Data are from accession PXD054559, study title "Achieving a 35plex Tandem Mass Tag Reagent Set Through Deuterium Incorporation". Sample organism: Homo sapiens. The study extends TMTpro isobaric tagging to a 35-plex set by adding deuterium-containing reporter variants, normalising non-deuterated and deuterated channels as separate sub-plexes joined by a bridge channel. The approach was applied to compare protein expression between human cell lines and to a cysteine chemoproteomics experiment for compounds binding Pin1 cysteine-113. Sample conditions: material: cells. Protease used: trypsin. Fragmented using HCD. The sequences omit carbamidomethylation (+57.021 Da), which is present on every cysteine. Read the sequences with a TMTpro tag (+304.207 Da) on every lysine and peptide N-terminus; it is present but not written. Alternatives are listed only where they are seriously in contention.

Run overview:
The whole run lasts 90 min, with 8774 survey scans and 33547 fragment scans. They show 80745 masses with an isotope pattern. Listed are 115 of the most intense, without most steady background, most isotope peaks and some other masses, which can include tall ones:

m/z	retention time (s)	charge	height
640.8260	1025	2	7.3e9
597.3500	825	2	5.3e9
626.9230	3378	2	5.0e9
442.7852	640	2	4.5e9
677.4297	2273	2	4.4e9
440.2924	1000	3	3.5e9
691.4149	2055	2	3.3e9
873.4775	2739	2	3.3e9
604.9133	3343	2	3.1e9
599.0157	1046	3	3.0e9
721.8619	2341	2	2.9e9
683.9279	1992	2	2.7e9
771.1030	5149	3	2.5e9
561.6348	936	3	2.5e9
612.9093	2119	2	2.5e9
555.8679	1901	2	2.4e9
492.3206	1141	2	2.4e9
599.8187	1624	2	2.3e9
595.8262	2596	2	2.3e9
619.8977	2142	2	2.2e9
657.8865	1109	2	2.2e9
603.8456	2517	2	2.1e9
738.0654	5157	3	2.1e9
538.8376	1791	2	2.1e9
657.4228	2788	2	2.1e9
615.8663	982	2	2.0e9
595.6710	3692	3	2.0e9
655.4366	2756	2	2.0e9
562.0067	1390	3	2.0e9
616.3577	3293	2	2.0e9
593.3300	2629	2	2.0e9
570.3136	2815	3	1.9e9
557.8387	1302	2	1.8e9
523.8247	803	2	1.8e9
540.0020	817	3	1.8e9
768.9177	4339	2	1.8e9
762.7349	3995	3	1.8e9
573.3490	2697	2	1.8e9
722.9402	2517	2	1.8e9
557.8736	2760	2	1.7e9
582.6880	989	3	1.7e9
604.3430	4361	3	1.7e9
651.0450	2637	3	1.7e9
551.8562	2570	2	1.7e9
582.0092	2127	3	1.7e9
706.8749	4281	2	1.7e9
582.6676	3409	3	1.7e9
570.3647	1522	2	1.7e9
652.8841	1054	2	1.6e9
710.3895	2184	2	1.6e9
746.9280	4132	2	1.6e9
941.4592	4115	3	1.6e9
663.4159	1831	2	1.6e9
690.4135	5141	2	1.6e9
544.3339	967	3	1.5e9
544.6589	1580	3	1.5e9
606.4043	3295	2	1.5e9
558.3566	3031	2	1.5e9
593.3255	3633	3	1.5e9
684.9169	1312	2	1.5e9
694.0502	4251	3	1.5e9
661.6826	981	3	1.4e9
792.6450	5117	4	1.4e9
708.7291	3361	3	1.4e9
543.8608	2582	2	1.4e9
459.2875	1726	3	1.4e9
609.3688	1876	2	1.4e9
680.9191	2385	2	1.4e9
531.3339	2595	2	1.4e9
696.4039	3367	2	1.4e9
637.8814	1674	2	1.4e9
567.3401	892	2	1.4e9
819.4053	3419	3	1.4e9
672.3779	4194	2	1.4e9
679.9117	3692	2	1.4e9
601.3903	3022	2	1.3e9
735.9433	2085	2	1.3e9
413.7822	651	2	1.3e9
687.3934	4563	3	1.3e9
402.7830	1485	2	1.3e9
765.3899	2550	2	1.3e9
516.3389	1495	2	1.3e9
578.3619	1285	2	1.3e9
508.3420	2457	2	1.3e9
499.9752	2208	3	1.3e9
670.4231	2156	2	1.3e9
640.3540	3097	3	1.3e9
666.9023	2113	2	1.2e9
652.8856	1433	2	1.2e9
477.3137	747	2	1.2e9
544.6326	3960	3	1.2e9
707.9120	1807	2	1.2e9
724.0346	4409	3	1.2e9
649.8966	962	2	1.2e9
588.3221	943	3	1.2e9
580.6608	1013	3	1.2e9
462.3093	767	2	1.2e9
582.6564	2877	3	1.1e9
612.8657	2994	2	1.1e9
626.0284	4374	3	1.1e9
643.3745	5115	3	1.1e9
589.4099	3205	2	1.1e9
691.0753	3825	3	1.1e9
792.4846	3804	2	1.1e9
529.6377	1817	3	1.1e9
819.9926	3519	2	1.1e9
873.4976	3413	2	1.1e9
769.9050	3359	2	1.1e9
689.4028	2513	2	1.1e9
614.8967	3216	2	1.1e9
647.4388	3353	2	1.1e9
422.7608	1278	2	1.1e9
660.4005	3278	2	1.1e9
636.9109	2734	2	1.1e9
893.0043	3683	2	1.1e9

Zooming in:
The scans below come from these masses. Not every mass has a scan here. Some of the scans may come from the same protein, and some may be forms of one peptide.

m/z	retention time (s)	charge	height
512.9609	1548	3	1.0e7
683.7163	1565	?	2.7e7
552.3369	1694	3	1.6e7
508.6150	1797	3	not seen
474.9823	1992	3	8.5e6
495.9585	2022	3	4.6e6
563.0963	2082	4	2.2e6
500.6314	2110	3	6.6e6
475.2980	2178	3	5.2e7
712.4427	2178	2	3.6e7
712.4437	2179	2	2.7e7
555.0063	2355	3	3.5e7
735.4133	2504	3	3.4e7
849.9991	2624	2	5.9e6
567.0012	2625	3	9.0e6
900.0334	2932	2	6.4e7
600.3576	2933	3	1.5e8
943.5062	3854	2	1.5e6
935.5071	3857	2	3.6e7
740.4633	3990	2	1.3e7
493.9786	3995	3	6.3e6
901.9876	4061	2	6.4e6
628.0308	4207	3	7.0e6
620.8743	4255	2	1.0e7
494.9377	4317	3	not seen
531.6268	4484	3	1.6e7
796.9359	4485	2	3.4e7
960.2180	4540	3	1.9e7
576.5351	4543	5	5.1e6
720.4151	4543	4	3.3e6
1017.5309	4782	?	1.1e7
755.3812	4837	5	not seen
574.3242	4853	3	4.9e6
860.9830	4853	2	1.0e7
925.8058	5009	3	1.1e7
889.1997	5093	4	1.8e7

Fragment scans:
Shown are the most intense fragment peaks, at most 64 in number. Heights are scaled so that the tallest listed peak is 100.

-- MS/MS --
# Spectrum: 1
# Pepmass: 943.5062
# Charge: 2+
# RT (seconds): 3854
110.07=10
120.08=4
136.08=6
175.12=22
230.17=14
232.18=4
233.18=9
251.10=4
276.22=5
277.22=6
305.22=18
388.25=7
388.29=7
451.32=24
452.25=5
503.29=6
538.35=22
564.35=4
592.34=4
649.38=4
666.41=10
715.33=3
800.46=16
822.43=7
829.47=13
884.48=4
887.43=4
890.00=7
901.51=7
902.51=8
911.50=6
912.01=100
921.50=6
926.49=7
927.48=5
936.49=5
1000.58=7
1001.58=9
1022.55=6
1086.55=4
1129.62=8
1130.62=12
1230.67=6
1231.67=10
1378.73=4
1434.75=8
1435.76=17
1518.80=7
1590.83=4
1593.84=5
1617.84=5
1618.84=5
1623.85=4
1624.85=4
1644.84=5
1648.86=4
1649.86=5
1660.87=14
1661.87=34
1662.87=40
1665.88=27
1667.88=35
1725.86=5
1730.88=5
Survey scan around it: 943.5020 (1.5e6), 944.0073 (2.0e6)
Top hit: M(ox)GFTEVTPVTGASLR
Chance of being right: 0.90
Source protein: Double-stranded RNA-specific adenosine deaminase (ADAR, P55265)
Matched peaks:
mz,ion
120.08,imm. F
175.12,y(1)
305.22,tag ion
452.25,b(1)
503.29,y(5)
592.34,b(3)-64
800.46,y(8)
822.43,b(5)-64
884.48,y(9)-17
901.51,y(9)
902.51,y(9) M+1
911.50,precursor-64^2
921.50,b(6)-64
1000.58,y(10)
1001.58,y(10) M+1
1022.55,b(7)-64
1086.55,b(7)
1129.62,y(11)
1230.67,y(12)
1434.75,y(14)

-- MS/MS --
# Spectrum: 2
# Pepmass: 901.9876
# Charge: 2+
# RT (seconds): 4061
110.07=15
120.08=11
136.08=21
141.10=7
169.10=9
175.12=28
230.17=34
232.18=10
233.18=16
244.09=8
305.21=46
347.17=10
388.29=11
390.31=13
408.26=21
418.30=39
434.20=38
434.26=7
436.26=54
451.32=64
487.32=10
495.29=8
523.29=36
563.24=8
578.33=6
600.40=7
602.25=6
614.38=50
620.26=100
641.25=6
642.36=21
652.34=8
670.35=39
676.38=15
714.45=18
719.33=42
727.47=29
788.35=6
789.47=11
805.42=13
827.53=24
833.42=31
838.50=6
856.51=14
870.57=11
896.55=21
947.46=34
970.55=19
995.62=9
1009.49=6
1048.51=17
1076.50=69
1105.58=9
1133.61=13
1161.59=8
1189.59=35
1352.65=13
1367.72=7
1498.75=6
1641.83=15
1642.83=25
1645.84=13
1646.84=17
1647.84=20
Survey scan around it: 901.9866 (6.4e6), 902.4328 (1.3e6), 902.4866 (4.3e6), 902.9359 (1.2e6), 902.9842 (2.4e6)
Top hit: MSFYNELYK
Chance of being right: 0.99
Source protein: Nucleoporin NUP188 (NUP188, Q5SRE5)
Matched peaks:
mz,ion
120.08,imm. F
136.08,imm. Y
244.09,int NE
305.21,tag ion
408.26,a(1)
436.26,b(1)
451.32,y(1)
495.29,a(2)
523.29,b(2)
614.38,y(2)
642.36,a(3)
652.34,b(3)-18
670.35,b(3)
727.47,y(3)
805.42,a(4)
833.42,b(4)
838.50,y(4)-18
856.51,y(4)
947.46,b(5)
970.55,y(5)
1048.51,a(6)
1076.50,b(6)
1133.61,y(6)
1161.59,a(7)
1189.59,b(7)
1352.65,b(8)
1367.72,y(8)

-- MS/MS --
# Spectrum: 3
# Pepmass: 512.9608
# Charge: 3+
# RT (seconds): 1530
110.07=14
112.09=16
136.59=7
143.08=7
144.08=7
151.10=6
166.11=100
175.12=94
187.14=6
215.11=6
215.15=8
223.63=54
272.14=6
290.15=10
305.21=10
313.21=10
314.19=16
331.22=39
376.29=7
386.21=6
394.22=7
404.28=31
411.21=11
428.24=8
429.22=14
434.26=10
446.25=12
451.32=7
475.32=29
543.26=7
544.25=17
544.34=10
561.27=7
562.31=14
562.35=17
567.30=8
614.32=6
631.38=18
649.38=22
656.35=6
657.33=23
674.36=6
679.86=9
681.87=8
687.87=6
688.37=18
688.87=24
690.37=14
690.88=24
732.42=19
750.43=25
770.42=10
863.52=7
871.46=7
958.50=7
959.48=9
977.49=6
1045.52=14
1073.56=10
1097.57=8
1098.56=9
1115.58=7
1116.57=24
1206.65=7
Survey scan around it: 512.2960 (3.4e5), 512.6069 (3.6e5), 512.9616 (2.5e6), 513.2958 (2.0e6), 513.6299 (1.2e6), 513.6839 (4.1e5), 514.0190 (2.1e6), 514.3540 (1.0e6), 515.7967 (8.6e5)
Top hit: VASSTLLDDRR
Chance of being right: 0.99
Source protein: General vesicular transport factor p115 (USO1, O60763)
Matched peaks:
mz,ion
112.09,imm. R-17
166.11,y(2)^2
175.12,y(1)
215.11,y(3)-17^2
223.63,y(3)^2
272.14,y(4)-18^2
305.21,tag ion
313.21,y(2)-18
314.19,y(2)-17
331.22,y(2)
376.29,a(1)
394.22,y(6)^2
404.28,b(1)
428.24,y(3)-18
429.22,y(3)-17
446.25,y(3)
475.32,b(2)
543.26,y(4)-18
544.25,y(4)-17
544.34,b(3)-18
561.27,y(4)
562.35,b(3)
567.30,y(10)^2
631.38,b(4)-18
649.38,b(4)
656.35,y(5)-18
657.33,y(5)-17
674.36,y(5)
732.42,b(5)-18
750.43,b(5)
770.42,y(6)-17
863.52,b(6)
871.46,y(7)-17
958.50,y(8)-17
1045.52,y(9)-17
1115.58,y(10)-18
1116.57,y(10)-17
1206.65,b(9)

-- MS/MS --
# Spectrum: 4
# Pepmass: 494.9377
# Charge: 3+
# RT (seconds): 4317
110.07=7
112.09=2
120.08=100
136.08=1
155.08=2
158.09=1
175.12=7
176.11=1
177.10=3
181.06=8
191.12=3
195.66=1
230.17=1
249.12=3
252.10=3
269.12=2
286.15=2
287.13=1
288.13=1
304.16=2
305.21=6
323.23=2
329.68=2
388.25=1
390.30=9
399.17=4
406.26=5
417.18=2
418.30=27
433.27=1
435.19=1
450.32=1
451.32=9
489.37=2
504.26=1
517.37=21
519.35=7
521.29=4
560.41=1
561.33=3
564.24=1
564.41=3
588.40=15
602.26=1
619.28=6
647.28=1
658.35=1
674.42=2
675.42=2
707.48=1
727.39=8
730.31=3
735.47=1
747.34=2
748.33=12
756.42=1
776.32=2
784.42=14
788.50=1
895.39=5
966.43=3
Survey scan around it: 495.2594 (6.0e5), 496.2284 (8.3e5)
Top hit: IVAFEN(-nh3)AFER
Chance of being right: 0.70
Source protein: General vesicular transport factor p115 (USO1, O60763), if the peptide is right
Matched peaks:
mz,ion
112.09,imm. R-17
120.08,imm. F
158.09,y(1)-17
175.12,y(1)
286.15,y(2)-18
287.13,y(2)-17
304.16,y(2)
305.21,tag ion
390.30,a(1)
418.30,b(1)
489.37,a(2)
504.26,y(4)-18
517.37,b(2)
560.41,a(3)
588.40,b(3)
602.26,y(5)-17
619.28,y(5)
707.48,a(4)
730.31,y(6)-18
735.47,b(4)
748.33,y(6)
895.39,y(7)
966.43,y(8)

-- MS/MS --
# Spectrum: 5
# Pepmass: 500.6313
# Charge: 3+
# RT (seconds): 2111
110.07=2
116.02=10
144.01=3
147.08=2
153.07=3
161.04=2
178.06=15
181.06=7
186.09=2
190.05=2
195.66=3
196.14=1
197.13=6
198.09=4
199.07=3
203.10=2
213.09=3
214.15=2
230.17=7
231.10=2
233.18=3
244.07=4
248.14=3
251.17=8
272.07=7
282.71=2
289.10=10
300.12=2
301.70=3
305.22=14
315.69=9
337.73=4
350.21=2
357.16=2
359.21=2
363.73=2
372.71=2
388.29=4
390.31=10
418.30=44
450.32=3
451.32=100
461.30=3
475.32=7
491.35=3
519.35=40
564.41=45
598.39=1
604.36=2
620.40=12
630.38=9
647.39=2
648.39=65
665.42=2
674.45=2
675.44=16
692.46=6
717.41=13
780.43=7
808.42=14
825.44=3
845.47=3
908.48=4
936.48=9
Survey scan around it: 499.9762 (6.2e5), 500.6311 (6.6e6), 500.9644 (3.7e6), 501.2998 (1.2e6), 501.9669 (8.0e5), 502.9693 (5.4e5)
Top hit: LTECQLK
Chance of being right: 0.99
Source protein: Double-stranded RNA-specific adenosine deaminase (ADAR, P55265)
Matched peaks:
mz,ion
203.10,int TE-28
213.09,int TE-18
231.10,int TE
282.71,y(2)^2
289.10,int CQ
305.22,tag ion
390.31,a(1)
418.30,b(1)
451.32,y(1)
491.35,a(2)
519.35,b(2)
564.41,y(2)
620.40,a(3)
630.38,b(3)-18
648.39,b(3)
674.45,y(3)-18
675.44,y(3)-17
692.46,y(3)
780.43,a(4)
808.42,b(4)
908.48,a(5)
936.48,b(5)

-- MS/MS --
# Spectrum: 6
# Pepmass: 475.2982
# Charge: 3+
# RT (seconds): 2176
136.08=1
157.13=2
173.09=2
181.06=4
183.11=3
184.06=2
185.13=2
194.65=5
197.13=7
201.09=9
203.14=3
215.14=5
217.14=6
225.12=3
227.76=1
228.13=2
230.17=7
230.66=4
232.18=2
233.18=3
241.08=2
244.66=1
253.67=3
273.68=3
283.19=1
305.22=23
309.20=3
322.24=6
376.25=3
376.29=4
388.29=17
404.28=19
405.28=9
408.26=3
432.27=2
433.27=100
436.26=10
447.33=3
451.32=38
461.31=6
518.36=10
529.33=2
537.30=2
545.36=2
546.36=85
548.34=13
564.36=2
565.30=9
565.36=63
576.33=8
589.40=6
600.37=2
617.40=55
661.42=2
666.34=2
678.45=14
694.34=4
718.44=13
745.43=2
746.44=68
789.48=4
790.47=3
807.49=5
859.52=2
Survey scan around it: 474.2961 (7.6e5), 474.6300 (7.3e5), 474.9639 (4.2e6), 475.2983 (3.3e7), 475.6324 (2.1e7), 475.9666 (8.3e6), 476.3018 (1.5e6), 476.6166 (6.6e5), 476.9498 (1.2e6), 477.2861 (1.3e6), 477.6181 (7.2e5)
Top hit: QLAELNK
Chance of being right: 0.99
Source protein: Ubiquitin-conjugating enzyme E2 G1 (UBE2G1, P62253)
Matched peaks:
mz,ion
157.13,int LA-28
173.09,int AE-28
185.13,int LA
201.09,int AE
228.13,int LN
283.19,y(2)^2
305.22,tag ion
405.28,a(1)
433.27,b(1)
451.32,y(1)
518.36,a(2)
529.33,b(2)-17
546.36,b(2)
548.34,y(2)-17
565.36,y(2)
589.40,a(3)
600.37,b(3)-17
617.40,b(3)
661.42,y(3)-17
678.45,y(3)
718.44,a(4)
746.44,b(4)
789.48,y(4)-18
790.47,y(4)-17
807.49,y(4)
859.52,b(5)

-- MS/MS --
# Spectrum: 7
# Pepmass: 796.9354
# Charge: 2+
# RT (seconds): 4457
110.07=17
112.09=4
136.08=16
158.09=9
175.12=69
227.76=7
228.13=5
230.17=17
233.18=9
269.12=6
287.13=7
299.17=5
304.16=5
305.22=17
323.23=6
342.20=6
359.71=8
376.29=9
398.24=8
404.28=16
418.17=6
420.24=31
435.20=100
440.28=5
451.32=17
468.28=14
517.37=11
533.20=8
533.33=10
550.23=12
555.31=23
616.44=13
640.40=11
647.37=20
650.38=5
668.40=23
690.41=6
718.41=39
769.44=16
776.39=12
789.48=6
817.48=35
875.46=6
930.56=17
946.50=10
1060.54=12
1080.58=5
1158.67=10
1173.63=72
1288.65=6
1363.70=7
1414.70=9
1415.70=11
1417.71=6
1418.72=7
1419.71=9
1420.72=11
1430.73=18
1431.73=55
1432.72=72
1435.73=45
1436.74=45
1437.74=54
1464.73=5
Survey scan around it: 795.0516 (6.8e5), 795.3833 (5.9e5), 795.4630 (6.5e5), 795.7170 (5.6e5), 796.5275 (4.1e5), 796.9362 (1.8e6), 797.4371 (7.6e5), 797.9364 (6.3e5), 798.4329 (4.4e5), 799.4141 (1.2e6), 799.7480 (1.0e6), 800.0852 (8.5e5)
Top hit: DINAVLIDMER
Chance of being right: 0.99
Source protein: Double-stranded RNA-specific adenosine deaminase (ADAR, P55265)
Matched peaks:
mz,ion
112.09,imm. R-17
158.09,y(1)-17
175.12,y(1)
228.13,int IN
287.13,y(2)-17
299.17,int INA
304.16,y(2)
305.22,tag ion
342.20,int LID
398.24,int INAV
418.17,y(3)-17
420.24,b(1)
435.20,y(3)
533.20,y(4)-17
533.33,b(2)
550.23,y(4)
647.37,b(3)
690.41,a(4)
718.41,b(4)
776.39,y(6)
789.48,a(5)
817.48,b(5)
875.46,y(7)
930.56,b(6)
946.50,y(8)
1060.54,y(9)
1158.67,b(8)
1173.63,y(10)

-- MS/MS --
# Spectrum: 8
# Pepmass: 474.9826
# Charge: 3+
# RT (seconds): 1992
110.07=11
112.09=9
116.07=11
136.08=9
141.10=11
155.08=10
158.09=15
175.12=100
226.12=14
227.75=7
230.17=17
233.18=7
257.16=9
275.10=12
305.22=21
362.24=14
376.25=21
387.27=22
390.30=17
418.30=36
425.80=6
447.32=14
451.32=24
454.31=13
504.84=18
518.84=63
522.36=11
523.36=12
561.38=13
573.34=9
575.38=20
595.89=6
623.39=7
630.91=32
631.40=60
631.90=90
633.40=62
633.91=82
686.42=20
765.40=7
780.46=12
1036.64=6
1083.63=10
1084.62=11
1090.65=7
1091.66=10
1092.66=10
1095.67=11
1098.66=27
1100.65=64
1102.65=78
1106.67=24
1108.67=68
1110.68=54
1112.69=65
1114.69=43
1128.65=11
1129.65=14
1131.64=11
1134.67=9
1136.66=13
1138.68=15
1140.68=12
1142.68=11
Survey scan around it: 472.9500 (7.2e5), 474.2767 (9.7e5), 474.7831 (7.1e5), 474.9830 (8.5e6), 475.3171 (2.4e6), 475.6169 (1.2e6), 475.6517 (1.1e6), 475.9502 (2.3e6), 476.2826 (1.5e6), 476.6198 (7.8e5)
Top hit: KIGELVR
Chance of being right: 0.98
Source protein: Double-stranded RNA-specific adenosine deaminase (ADAR, P55265)
Matched peaks:
mz,ion
112.09,imm. R-17
158.09,y(1)-17
175.12,y(1)
257.16,y(2)-17
305.22,tag ion
387.27,y(3)
425.80,b(2)^2
454.31,b(3)^2
518.84,b(4)^2
573.34,y(5)
575.38,b(5)^2
686.42,y(6)

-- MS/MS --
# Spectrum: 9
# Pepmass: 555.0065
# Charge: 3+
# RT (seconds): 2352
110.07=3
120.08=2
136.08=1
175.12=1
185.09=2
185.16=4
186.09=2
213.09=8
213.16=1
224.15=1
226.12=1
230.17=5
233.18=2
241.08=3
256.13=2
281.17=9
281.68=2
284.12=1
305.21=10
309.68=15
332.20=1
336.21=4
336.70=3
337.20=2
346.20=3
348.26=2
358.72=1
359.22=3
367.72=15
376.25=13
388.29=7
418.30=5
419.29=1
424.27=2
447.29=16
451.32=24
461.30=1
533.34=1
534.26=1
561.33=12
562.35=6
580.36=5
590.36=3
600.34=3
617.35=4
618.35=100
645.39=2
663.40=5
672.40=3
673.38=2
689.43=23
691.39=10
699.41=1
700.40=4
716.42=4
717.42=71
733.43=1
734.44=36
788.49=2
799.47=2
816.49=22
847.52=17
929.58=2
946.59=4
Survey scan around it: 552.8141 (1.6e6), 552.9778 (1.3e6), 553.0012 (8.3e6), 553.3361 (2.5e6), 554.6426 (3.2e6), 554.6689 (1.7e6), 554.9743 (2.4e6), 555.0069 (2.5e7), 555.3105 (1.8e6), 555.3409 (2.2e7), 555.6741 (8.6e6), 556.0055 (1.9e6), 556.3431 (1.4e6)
Top hit: AVSTAIVHEK
Chance of being right: 0.70
Matched peaks:
mz,ion
110.07,imm. H
185.16,int IV-28
213.16,int IV
281.68,y(2)-18^2
305.21,tag ion
348.26,a(1)
359.22,y(3)^2
376.25,b(1)
451.32,y(1)
562.35,b(3)
580.36,y(2)
645.39,b(4)-18
663.40,b(4)
699.41,y(3)-18
700.40,y(3)-17
716.42,b(5)-18
717.42,y(3)
734.44,b(5)
799.47,y(4)-17
816.49,y(4)
847.52,b(6)
929.58,y(5)
946.59,b(7)

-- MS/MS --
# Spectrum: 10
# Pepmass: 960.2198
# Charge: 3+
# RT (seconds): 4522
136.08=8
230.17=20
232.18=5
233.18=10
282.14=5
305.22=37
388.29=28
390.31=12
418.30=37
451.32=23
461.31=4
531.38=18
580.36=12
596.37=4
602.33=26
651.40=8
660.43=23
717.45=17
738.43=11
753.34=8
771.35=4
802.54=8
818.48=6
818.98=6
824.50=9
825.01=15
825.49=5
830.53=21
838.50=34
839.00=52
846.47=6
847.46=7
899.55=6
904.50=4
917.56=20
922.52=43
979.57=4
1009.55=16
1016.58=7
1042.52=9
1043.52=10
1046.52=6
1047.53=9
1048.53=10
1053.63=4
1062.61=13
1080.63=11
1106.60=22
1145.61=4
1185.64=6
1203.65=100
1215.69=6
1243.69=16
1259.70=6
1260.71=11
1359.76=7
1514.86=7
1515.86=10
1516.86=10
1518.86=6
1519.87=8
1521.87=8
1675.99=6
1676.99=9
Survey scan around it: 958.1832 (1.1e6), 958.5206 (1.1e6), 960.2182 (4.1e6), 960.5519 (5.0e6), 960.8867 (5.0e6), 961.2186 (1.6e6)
Top hit: LLEGLSYYKPPSPSSAEK
Chance of being right: 0.99
Source protein: Nucleoporin NUP188 (NUP188, Q5SRE5)
Matched peaks:
mz,ion
136.08,imm. Y
282.14,int PPS
305.22,tag ion
390.31,a(1)
418.30,b(1)
451.32,y(1)
531.38,b(2)
580.36,y(2)
596.37,int YK
602.33,y(9)^2
651.40,y(3)
660.43,b(3)
717.45,b(4)
738.43,y(4)
802.54,a(5)
818.48,y(10)^2
818.98,y(10)^2 M+1
830.53,b(5)
838.50,b(9)^2
839.00,b(9)^2 M+1
846.47,int SYYK
899.55,b(6)-18
904.50,y(6)-18
917.56,b(6)
922.52,y(6)
1009.55,y(7)
1062.61,b(7)-18
1080.63,b(7)
1106.60,y(8)
1185.64,y(9)-18
1203.65,y(9)
1215.69,a(8)
1243.69,b(8)
1675.99,b(9)
1676.99,b(9) M+1

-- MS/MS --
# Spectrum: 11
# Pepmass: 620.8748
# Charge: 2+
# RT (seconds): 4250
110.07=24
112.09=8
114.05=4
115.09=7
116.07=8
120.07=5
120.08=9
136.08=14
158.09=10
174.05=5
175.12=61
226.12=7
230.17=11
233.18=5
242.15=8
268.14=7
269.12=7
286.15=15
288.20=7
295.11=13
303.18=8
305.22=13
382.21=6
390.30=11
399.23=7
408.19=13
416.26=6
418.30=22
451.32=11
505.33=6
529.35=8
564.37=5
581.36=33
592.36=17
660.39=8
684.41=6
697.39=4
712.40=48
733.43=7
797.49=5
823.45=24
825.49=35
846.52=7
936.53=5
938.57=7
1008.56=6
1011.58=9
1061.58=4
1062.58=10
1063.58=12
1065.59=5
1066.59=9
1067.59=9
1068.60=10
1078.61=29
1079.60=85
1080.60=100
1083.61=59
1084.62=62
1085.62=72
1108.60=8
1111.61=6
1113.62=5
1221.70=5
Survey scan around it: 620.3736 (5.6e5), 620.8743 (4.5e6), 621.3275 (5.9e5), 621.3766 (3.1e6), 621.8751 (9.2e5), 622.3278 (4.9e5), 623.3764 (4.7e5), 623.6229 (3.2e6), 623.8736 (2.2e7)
Top hit: IYMLLQR
Chance of being right: 0.99
Source protein: Nucleoporin NUP188 (NUP188, Q5SRE5)
Matched peaks:
mz,ion
112.09,imm. R-17
136.08,imm. Y
158.09,y(1)-17
175.12,y(1)
286.15,y(2)-17
303.18,y(2)
305.22,tag ion
390.30,a(1)
399.23,y(3)-17
408.19,int YML
416.26,y(3)
418.30,b(1)
529.35,y(4)
581.36,b(2)
660.39,y(5)
684.41,a(3)
712.40,b(3)
797.49,a(4)
823.45,y(6)
825.49,b(4)
938.57,b(5)

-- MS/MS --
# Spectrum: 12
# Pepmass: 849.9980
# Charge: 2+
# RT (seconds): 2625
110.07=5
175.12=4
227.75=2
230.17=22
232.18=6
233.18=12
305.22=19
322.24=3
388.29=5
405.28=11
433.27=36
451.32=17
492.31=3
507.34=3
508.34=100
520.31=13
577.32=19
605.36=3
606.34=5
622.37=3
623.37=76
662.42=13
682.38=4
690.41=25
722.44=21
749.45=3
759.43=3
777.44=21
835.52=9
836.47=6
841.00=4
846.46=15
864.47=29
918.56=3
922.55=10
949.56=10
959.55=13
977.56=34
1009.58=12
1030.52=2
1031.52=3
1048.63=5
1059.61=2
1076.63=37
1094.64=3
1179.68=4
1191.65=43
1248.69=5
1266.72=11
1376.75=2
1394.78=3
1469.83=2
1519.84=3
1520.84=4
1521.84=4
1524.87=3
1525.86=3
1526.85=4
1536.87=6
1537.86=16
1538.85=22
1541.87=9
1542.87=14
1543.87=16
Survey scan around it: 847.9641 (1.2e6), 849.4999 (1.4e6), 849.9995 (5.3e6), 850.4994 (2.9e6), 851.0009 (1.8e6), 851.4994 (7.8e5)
Top hit: QSGLSSLVN(deam)GK
Chance of being right: 0.99
Source protein: E3 ubiquitin-protein ligase TRIM33 (TRIM33, Q9UPN9)
Matched peaks:
mz,ion
305.22,tag ion
405.28,a(1)
433.27,b(1)
451.32,y(1)
492.31,a(2)
508.34,y(2)
520.31,b(2)
577.32,b(3)
605.36,y(3)-18
606.34,y(3)-17
623.37,y(3)
662.42,a(4)
690.41,b(4)
722.44,y(4)
749.45,a(5)
759.43,b(5)-18
777.44,b(5)
835.52,y(5)
841.00,precursor-18^2
846.46,b(6)-18
864.47,b(6)
922.55,y(6)
949.56,a(7)
959.55,b(7)-18
977.56,b(7)
1009.58,y(7)
1048.63,a(8)
1059.61,b(8)-17
1076.63,b(8)
1179.68,y(9)
1191.65,b(9)
1248.69,b(10)
1266.72,y(10)

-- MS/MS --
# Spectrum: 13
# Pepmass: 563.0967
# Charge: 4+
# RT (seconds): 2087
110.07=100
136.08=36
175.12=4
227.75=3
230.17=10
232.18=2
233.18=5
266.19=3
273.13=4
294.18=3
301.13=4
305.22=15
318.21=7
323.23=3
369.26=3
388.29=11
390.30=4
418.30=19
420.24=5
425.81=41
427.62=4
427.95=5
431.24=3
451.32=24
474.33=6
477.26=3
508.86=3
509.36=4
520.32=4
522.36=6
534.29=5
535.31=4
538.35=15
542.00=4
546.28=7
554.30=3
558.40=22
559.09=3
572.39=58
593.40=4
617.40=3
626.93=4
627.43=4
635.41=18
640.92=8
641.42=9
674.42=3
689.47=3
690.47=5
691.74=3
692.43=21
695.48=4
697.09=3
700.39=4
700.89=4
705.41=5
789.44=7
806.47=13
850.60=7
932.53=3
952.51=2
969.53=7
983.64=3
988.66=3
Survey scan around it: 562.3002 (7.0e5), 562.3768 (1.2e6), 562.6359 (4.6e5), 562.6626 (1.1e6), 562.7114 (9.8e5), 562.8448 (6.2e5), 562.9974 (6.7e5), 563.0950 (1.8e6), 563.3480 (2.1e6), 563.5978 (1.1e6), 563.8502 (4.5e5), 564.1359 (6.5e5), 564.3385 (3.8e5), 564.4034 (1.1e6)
Top hit: LKPPVHYNGPSK
Chance of being right: 0.99
Source protein: Double-stranded RNA-specific adenosine deaminase (ADAR, P55265)
Matched peaks:
mz,ion
110.07,imm. H
136.08,imm. Y
273.13,int HY-28
294.18,int PPV
301.13,int HY
305.22,tag ion
318.21,y(3)^2
390.30,a(1)
418.30,b(1)
425.81,b(2)^2
427.62,b(6)^3
427.95,b(6)^3 M+1
431.24,int PPVH
451.32,y(1)
474.33,b(3)^2
538.35,y(2)
572.39,b(5)^2
635.41,y(3)
640.92,b(6)^2
641.42,b(6)^2 M+1
674.42,y(4)-18
692.43,y(4)
700.39,y(10)^2
700.89,y(10)^2 M+1
789.44,y(5)-17
806.47,y(5)
850.60,b(2)
952.51,y(6)-17
969.53,y(6)

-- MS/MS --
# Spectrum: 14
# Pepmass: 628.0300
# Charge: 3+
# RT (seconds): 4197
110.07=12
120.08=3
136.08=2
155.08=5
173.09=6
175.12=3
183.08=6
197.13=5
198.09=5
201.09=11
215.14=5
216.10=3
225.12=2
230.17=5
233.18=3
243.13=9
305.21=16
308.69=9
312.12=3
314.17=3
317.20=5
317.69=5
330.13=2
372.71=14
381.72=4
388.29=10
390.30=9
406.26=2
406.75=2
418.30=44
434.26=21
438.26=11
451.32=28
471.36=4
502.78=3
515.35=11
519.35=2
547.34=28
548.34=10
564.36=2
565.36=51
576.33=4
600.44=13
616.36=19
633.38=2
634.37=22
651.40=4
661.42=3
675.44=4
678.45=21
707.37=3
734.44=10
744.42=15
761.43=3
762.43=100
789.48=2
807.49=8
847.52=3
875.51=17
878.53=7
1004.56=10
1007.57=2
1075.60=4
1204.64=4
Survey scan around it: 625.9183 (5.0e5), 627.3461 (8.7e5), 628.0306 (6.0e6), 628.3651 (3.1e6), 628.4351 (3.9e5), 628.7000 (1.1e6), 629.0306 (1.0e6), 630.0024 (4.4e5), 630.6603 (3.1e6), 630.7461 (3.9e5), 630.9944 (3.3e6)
Top hit: ELSQIEAELNK
Chance of being right: 0.99
Source protein: Nucleoporin NUP188 (NUP188, Q5SRE5)
Matched peaks:
mz,ion
173.09,int EA-28
183.08,int EA-18
198.09,int SQ-18
201.09,int EA
215.14,int IE-28
216.10,int SQ
225.12,int IE-18
243.13,int IE
305.21,tag ion
312.12,int EAE-18
314.17,int IEA
330.13,int EAE
406.26,a(1)
434.26,b(1)
451.32,y(1)
519.35,a(2)
547.34,b(2)
548.34,y(2)-17
565.36,y(2)
616.36,b(3)-18
634.37,b(3)
661.42,y(3)-17
678.45,y(3)
734.44,a(4)
744.42,b(4)-18
762.43,b(4)
789.48,y(4)-18
807.49,y(4)
847.52,a(5)
875.51,b(5)
878.53,y(5)
1004.56,b(6)
1007.57,y(6)
1075.60,b(7)
1204.64,b(8)

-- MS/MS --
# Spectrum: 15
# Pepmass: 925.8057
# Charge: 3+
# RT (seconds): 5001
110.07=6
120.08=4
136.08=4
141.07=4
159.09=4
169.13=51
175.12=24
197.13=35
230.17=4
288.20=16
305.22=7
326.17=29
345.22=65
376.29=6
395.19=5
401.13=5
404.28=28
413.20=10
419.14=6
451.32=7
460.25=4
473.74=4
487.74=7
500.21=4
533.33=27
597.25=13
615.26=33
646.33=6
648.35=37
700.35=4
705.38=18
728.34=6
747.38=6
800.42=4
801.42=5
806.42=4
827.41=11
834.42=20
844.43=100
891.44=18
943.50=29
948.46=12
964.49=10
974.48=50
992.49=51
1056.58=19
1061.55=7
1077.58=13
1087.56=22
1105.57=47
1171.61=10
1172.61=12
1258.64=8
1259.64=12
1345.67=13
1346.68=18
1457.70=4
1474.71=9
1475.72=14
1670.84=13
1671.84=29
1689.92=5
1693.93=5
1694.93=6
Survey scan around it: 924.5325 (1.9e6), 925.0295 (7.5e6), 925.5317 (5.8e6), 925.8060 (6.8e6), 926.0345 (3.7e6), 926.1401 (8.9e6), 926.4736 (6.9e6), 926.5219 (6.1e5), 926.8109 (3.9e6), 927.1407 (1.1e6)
Top hit: VEN(deam)GEGTIPVESSDIVPTWDGIR
Chance of being right: 0.99
Source protein: Double-stranded RNA-specific adenosine deaminase (ADAR, P55265)
Matched peaks:
mz,ion
159.09,imm. W
169.13,int PV-28
175.12,y(1)
197.13,int PV
288.20,y(2)
305.22,tag ion
326.17,int PVE
345.22,y(3)
376.29,a(1)
404.28,b(1)
413.20,int PVES
419.14,int ESSD
460.25,y(4)
533.33,b(2)
615.26,int PVESSD
646.33,y(5)
648.35,b(3)
705.38,b(4)
747.38,y(6)
806.42,a(5)
827.41,y(7)-17
834.42,b(5)
844.43,y(7)
891.44,b(6)
943.50,y(8)
964.49,a(7)
974.48,b(7)-18
992.49,b(7)
1056.58,y(9)
1077.58,a(8)
1087.56,b(8)-18
1105.57,b(8)
1171.61,y(10)
1172.61,y(10) M+1
1258.64,y(11)
1259.64,y(11) M+1
1345.67,y(12)
1346.68,y(12) M+1
1457.70,y(13)-17
1474.71,y(13)
1475.72,y(13) M+1
1670.84,y(15)

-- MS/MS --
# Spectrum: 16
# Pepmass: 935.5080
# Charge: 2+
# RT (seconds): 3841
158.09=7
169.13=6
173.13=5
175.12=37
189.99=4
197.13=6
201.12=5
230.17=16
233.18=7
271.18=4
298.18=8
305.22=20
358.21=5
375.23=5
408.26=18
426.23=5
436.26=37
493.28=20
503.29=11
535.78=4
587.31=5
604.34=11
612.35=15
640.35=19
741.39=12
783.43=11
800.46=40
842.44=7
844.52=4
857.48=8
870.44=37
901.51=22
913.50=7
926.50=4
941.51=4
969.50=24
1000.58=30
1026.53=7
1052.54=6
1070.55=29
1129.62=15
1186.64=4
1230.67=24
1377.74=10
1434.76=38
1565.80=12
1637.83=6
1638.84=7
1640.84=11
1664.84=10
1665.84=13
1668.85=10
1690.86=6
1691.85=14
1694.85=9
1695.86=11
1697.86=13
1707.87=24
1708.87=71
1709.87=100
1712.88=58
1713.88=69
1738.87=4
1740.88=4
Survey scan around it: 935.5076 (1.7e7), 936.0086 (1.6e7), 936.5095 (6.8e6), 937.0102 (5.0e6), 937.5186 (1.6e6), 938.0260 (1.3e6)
Against scan 1, this peptide measures about 16.00 Da lighter. The peaks in common include that scan's y(1), y(5), y(8), y(9), y(10), y(11), y(12) and y(14). Shifted by that mass: that scan's b(1) to 436.26, b(7) to 1070.55.
Top hit: MGFTEVTPVTGASLR
Chance of being right: 0.99
Source protein: Double-stranded RNA-specific adenosine deaminase (ADAR, P55265)
Matched peaks:
mz,ion
158.09,y(1)-17
169.13,int PV-28
173.13,int VT-28
175.12,y(1)
197.13,int PV
201.12,int VT
271.18,y(2)-17
298.18,int VTP
305.22,tag ion
358.21,y(3)-17
375.23,y(3)
408.26,a(1)
426.23,int PVTGA
436.26,b(1)
493.28,b(2)
503.29,y(5)
587.31,y(6)-17
604.34,y(6)
612.35,a(3)
640.35,b(3)
741.39,b(4)
783.43,y(8)-17
800.46,y(8)
842.44,a(5)
870.44,b(5)
901.51,y(9)
926.50,precursor-18^2
941.51,a(6)
969.50,b(6)
1000.58,y(10)
1052.54,b(7)-18
1070.55,b(7)
1129.62,y(11)
1230.67,y(12)
1377.74,y(13)
1434.76,y(14)

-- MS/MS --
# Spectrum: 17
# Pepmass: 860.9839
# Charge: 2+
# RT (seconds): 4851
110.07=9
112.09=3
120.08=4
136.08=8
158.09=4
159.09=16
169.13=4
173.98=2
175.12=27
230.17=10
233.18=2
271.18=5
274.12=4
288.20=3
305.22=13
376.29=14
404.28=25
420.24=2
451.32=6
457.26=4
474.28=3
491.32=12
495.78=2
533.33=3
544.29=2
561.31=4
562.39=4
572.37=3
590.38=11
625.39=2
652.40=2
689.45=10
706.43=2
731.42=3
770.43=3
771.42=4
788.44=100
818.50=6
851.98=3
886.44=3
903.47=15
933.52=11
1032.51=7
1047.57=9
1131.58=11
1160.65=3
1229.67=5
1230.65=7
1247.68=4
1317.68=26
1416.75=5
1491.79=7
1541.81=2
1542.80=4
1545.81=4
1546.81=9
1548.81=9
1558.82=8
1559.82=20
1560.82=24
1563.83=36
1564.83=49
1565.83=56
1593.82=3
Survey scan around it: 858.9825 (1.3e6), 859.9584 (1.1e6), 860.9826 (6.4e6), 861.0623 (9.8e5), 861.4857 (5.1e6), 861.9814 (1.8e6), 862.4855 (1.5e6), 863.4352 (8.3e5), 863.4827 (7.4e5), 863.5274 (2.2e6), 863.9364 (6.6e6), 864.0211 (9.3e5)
Top hit: VSVVEDGGLSWLR
Chance of being right: 0.99
Source protein: CWF19-like protein 2 (CWF19L2, Q2TBE0)
Matched peaks:
mz,ion
112.09,imm. R-17
158.09,y(1)-17
159.09,imm. W
175.12,y(1)
271.18,y(2)-17
274.12,int SW
288.20,y(2)
305.22,tag ion
376.29,a(1)
404.28,b(1)
457.26,y(3)-17
474.28,y(3)
491.32,b(2)
544.29,y(4)-17
561.31,y(4)
562.39,a(3)
572.37,b(3)-18
590.38,b(3)
689.45,b(4)
731.42,y(6)
770.43,y(7)-18
771.42,y(7)-17
788.44,y(7)
818.50,b(5)
851.98,precursor-18^2
886.44,y(8)-17
903.47,y(8)
933.52,b(6)
1032.51,y(9)
1047.57,b(8)
1131.58,y(10)
1160.65,b(9)
1229.67,b(10)-18
1230.65,y(11)
1247.68,b(10)
1317.68,y(12)

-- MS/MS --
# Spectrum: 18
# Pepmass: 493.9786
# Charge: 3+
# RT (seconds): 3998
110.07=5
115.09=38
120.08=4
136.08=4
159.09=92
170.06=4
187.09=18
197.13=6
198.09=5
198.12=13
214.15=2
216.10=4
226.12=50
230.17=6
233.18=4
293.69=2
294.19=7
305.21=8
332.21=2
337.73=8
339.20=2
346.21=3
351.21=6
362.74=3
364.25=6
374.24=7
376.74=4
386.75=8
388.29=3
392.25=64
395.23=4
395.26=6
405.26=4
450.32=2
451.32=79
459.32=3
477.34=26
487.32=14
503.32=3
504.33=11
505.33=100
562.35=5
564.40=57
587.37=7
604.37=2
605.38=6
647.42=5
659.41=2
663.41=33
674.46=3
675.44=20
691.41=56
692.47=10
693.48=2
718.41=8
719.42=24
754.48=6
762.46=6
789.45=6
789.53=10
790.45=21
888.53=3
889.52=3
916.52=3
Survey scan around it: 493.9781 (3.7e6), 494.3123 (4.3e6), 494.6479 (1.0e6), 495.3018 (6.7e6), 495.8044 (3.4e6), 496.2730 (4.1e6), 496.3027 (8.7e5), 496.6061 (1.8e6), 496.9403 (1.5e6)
Top hit: VTWAPGLK
Chance of being right: 0.80
Competing matches: VTWPAGLK - 0.15
The peaks leave doubt about the order of one residue pair.
Source protein: Integrator complex assembly factor WDR73 (WDR73, Q6P4I2), if the peptide is right
Matched peaks under the best match:
mz,ion
159.09,imm. W
226.12,int APG
305.21,tag ion
339.20,int APGL
386.75,y(5)-17^2
395.26,y(5)^2
451.32,y(1)
477.34,a(2)
487.32,b(2)-18
505.33,b(2)
564.40,y(2)
663.41,a(3)
691.41,b(3)
888.53,a(6)
889.52,a(6) M+1
916.52,b(6)

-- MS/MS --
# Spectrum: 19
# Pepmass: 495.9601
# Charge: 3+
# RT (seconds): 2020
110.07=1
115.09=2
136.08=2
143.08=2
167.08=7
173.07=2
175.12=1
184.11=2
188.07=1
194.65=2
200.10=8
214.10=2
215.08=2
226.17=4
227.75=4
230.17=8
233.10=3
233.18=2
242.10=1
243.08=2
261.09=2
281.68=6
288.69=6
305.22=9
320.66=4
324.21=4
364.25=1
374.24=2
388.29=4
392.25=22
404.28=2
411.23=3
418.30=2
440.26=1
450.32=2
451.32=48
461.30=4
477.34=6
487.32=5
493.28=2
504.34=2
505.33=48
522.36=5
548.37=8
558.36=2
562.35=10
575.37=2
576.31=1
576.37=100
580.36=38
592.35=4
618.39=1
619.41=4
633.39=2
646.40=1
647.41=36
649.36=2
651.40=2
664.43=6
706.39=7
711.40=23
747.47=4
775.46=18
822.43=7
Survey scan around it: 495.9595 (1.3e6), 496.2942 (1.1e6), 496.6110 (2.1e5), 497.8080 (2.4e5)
Top hit: SLAAQMEK
Chance of being right: 0.99
Source protein: CWF19-like protein 2 (CWF19L2, Q2TBE0)
Matched peaks:
mz,ion
115.09,int AA-28
143.08,int AA
200.10,int AQ
226.17,y(1)^2
233.10,int ME-28
243.08,int ME-18
261.09,int ME
281.68,y(2)-18^2
305.22,tag ion
364.25,a(1)
392.25,b(1)
411.23,y(4)-18^2
451.32,y(1)
477.34,a(2)
487.32,b(2)-18
505.33,b(2)
548.37,a(3)
558.36,b(3)-18
562.35,y(2)-18
576.37,b(3)
580.36,y(2)
619.41,a(4)
647.41,b(4)
711.40,y(3)
747.47,a(5)
775.46,b(5)
822.43,y(4)-17

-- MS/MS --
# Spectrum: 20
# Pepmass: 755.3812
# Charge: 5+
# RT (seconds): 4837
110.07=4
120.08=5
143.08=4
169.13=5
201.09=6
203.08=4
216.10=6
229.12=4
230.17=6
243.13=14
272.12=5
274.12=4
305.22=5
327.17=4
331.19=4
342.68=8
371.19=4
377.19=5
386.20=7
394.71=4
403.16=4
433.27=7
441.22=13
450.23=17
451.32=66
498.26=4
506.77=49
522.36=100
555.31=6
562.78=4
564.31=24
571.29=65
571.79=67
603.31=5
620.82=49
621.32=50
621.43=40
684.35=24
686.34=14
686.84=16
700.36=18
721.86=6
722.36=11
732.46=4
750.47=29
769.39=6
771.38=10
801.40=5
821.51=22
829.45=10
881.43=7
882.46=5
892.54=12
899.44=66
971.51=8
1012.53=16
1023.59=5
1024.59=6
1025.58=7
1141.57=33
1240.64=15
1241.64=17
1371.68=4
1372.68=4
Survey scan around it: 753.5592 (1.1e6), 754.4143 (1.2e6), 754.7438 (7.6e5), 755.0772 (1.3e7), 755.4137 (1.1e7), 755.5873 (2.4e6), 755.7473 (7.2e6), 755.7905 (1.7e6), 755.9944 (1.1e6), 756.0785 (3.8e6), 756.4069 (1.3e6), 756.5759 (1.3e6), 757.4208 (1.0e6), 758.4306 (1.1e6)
Top hit: GAMPPAPVPAGTPAPPGPATMM(ox)PDGTLGLTPPTTER with an M+1 precursor
Chance of being right: 0.30
Competing matches: GAMPPAPVPAGTPAPPGPATM(ox)MPDGTLGLTPPTTER with an M+1 precursor - 0.25
The doubt is over which residue is modified.
Source protein: Non-POU domain-containing octamer-binding protein (NONO, Q15233), if the peptide is right
Matched peaks under the best match:
mz,ion
305.22,tag ion
433.27,b(2)
564.31,b(3)
603.31,y(5)
700.36,y(6)
801.40,y(7)
829.45,b(6)
971.51,y(9)
1025.58,b(8)

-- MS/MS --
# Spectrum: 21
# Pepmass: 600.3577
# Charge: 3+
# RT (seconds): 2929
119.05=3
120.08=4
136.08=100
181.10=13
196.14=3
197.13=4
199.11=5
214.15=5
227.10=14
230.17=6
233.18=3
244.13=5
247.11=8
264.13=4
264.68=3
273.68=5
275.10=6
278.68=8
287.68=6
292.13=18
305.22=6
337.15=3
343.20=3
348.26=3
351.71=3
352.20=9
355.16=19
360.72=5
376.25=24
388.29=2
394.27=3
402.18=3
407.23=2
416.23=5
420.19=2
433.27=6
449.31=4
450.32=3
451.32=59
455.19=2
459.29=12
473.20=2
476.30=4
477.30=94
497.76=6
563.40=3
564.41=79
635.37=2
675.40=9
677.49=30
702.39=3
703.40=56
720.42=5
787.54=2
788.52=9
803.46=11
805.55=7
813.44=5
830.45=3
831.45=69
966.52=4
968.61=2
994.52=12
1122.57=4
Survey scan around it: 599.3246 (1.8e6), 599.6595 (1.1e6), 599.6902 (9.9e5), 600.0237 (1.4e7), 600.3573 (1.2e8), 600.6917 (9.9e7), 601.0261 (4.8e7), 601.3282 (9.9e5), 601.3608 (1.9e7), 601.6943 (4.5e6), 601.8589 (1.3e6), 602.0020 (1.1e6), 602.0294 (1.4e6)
Top hit: ATPEQYQILK
Chance of being right: 0.99
Source protein: Farnesyl pyrophosphate synthase (FDPS, P14324)
Matched peaks:
mz,ion
136.08,imm. Y
181.10,int TP-18
199.11,int TP
227.10,int PE
264.13,int QY-28
292.13,int QY
305.22,tag ion
337.15,int PEQ-18
348.26,a(1)
355.16,int PEQ
376.25,b(1)
420.19,int QYQ
449.31,a(2)
451.32,y(1)
459.29,b(2)-18
476.30,y(5)-17^2
477.30,b(2)
564.41,y(2)
675.40,a(4)
677.49,y(3)
703.40,b(4)
787.54,y(4)-18
788.52,y(4)-17
803.46,a(5)
805.55,y(4)
813.44,b(5)-18
831.45,b(5)
966.52,a(6)
968.61,y(5)
994.52,b(6)
1122.57,b(7)

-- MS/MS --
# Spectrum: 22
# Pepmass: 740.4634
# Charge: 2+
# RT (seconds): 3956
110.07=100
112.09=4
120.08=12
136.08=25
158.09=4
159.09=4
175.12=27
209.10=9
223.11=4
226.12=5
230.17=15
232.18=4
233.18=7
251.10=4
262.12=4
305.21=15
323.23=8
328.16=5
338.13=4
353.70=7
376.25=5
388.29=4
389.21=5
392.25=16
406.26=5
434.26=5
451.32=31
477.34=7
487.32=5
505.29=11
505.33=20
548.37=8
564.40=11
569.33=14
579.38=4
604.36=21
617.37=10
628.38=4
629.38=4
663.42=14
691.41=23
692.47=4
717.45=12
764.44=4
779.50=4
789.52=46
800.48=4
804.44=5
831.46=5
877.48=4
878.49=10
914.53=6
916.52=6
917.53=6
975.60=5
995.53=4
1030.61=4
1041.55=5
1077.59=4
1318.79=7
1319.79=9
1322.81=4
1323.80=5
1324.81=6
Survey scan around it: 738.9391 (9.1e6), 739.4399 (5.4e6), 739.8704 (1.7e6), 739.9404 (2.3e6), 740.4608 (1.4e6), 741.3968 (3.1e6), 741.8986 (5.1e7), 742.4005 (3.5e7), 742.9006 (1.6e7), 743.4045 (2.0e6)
Top hit: VTWAPGLK
Chance of being right: 0.50
Competing matches: VTWPAGLK - 0.30
The peaks leave doubt about the order of one residue pair.
Source protein: Integrator complex assembly factor WDR73 (WDR73, Q6P4I2), if the peptide is right
Matched peaks under the best match:
mz,ion
159.09,imm. W
226.12,int APG
305.21,tag ion
451.32,y(1)
477.34,a(2)
487.32,b(2)-18
505.33,b(2)
564.40,y(2)
663.42,a(3)
691.41,b(3)
789.52,y(5)
916.52,b(6)
917.53,b(6) M+1
975.60,y(6)

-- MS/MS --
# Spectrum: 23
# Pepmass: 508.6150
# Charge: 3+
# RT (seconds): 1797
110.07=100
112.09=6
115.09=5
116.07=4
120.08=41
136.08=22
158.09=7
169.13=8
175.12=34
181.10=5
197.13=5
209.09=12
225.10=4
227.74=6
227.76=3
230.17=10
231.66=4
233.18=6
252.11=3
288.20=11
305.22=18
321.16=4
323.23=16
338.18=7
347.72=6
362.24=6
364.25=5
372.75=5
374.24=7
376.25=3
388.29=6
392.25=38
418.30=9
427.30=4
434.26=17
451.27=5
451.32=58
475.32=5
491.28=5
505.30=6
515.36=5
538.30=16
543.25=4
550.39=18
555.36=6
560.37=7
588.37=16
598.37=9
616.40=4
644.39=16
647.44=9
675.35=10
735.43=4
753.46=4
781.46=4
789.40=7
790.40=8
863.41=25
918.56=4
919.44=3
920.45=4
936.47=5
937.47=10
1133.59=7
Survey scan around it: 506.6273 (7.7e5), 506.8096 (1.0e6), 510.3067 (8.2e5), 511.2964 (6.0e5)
Top hit: SPVFNHSLYR
Chance of being right: 0.99
Source protein: Mediator of RNA polymerase II transcription subunit 15 (MED15, Q96RN5)
Matched peaks:
mz,ion
110.07,imm. H
112.09,imm. R-17
120.08,imm. F
136.08,imm. Y
158.09,y(1)-17
169.13,int PV-28
175.12,y(1)
197.13,int PV
225.10,int HS
252.11,int NH
305.22,tag ion
321.16,y(2)-17
338.18,y(2)
364.25,a(1)
392.25,b(1)
451.27,y(3)
538.30,y(4)
560.37,a(3)
588.37,b(3)
675.35,y(5)
735.43,b(4)
789.40,y(6)
919.44,y(7)-17
936.47,y(7)

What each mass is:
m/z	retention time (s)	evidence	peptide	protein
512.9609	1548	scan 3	VASSTLLDDRR	USO1
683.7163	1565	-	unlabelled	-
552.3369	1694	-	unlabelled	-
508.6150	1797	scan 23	SPVFNHSLYR	MED15
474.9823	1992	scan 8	KIGELVR	ADAR
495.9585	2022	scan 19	SLAAQMEK	CWF19L2
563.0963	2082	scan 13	LKPPVHYNGPSK	ADAR
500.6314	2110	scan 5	LTECQLK	ADAR
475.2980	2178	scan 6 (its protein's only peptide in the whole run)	QLAELNK	UBE2G1 (rests on one peptide)
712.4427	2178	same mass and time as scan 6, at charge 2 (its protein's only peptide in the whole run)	QLAELNK	UBE2G1 (rests on one peptide)
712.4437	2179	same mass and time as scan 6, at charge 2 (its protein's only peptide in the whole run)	QLAELNK	UBE2G1 (rests on one peptide)
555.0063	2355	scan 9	AVSTAIVHEK (uncertain)	-
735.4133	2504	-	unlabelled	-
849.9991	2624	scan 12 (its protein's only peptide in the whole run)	QSGLSSLVN(deam)GK	TRIM33 (rests on one peptide)
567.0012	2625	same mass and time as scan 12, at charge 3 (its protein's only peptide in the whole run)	QSGLSSLVN(deam)GK	TRIM33 (rests on one peptide)
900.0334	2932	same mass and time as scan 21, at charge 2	ATPEQYQILK	FDPS
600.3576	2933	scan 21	ATPEQYQILK	FDPS
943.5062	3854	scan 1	M(ox)GFTEVTPVTGASLR	ADAR
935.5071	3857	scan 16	MGFTEVTPVTGASLR	ADAR
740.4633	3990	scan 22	VTWAPGLK (only a guess)	WDR73, if the peptide is right
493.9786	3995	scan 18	VTWAPGLK (uncertain)	WDR73, if the peptide is right
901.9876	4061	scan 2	MSFYNELYK	NUP188
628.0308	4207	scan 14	ELSQIEAELNK	NUP188
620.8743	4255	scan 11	IYMLLQR	NUP188
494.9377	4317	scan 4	IVAFEN(-nh3)AFER (uncertain)	USO1, if the peptide is right
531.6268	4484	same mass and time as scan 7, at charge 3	DINAVLIDMER	ADAR
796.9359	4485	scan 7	DINAVLIDMER	ADAR
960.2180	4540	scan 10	LLEGLSYYKPPSPSSAEK	NUP188
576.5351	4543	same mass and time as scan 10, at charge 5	LLEGLSYYKPPSPSSAEK	NUP188
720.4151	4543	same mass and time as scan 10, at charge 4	LLEGLSYYKPPSPSSAEK	NUP188
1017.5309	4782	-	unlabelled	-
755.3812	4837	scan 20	GAMPPAPVPAGTPAPPGPATMM(ox)PDGTLGLTPPTTER with an M+1 precursor (only a guess)	NONO, if the peptide is right
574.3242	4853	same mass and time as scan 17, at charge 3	VSVVEDGGLSWLR	CWF19L2
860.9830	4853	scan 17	VSVVEDGGLSWLR	CWF19L2
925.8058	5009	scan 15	VEN(deam)GEGTIPVESSDIVPTWDGIR	ADAR
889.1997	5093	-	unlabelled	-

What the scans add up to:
- Scans 1, 5, 7, 8, 13, 15 and 16: 6 peptides of Double-stranded RNA-specific adenosine deaminase (ADAR, P55265). These scans cover residues 329-339, 432-443, 496-502, 715-721, 802-816 and 1004-1026 of its 1226 residues.
- Scans 2, 10, 11 and 14: 4 peptides of Nucleoporin NUP188 (NUP188, Q5SRE5). These scans cover residues 28-38, 43-60, 471-479 and 593-599 of its 1749 residues.
- Scans 17 and 19: 2 peptides of CWF19-like protein 2 (CWF19L2, Q2TBE0). These scans cover residues 222-234 and 667-674 of its 894 residues.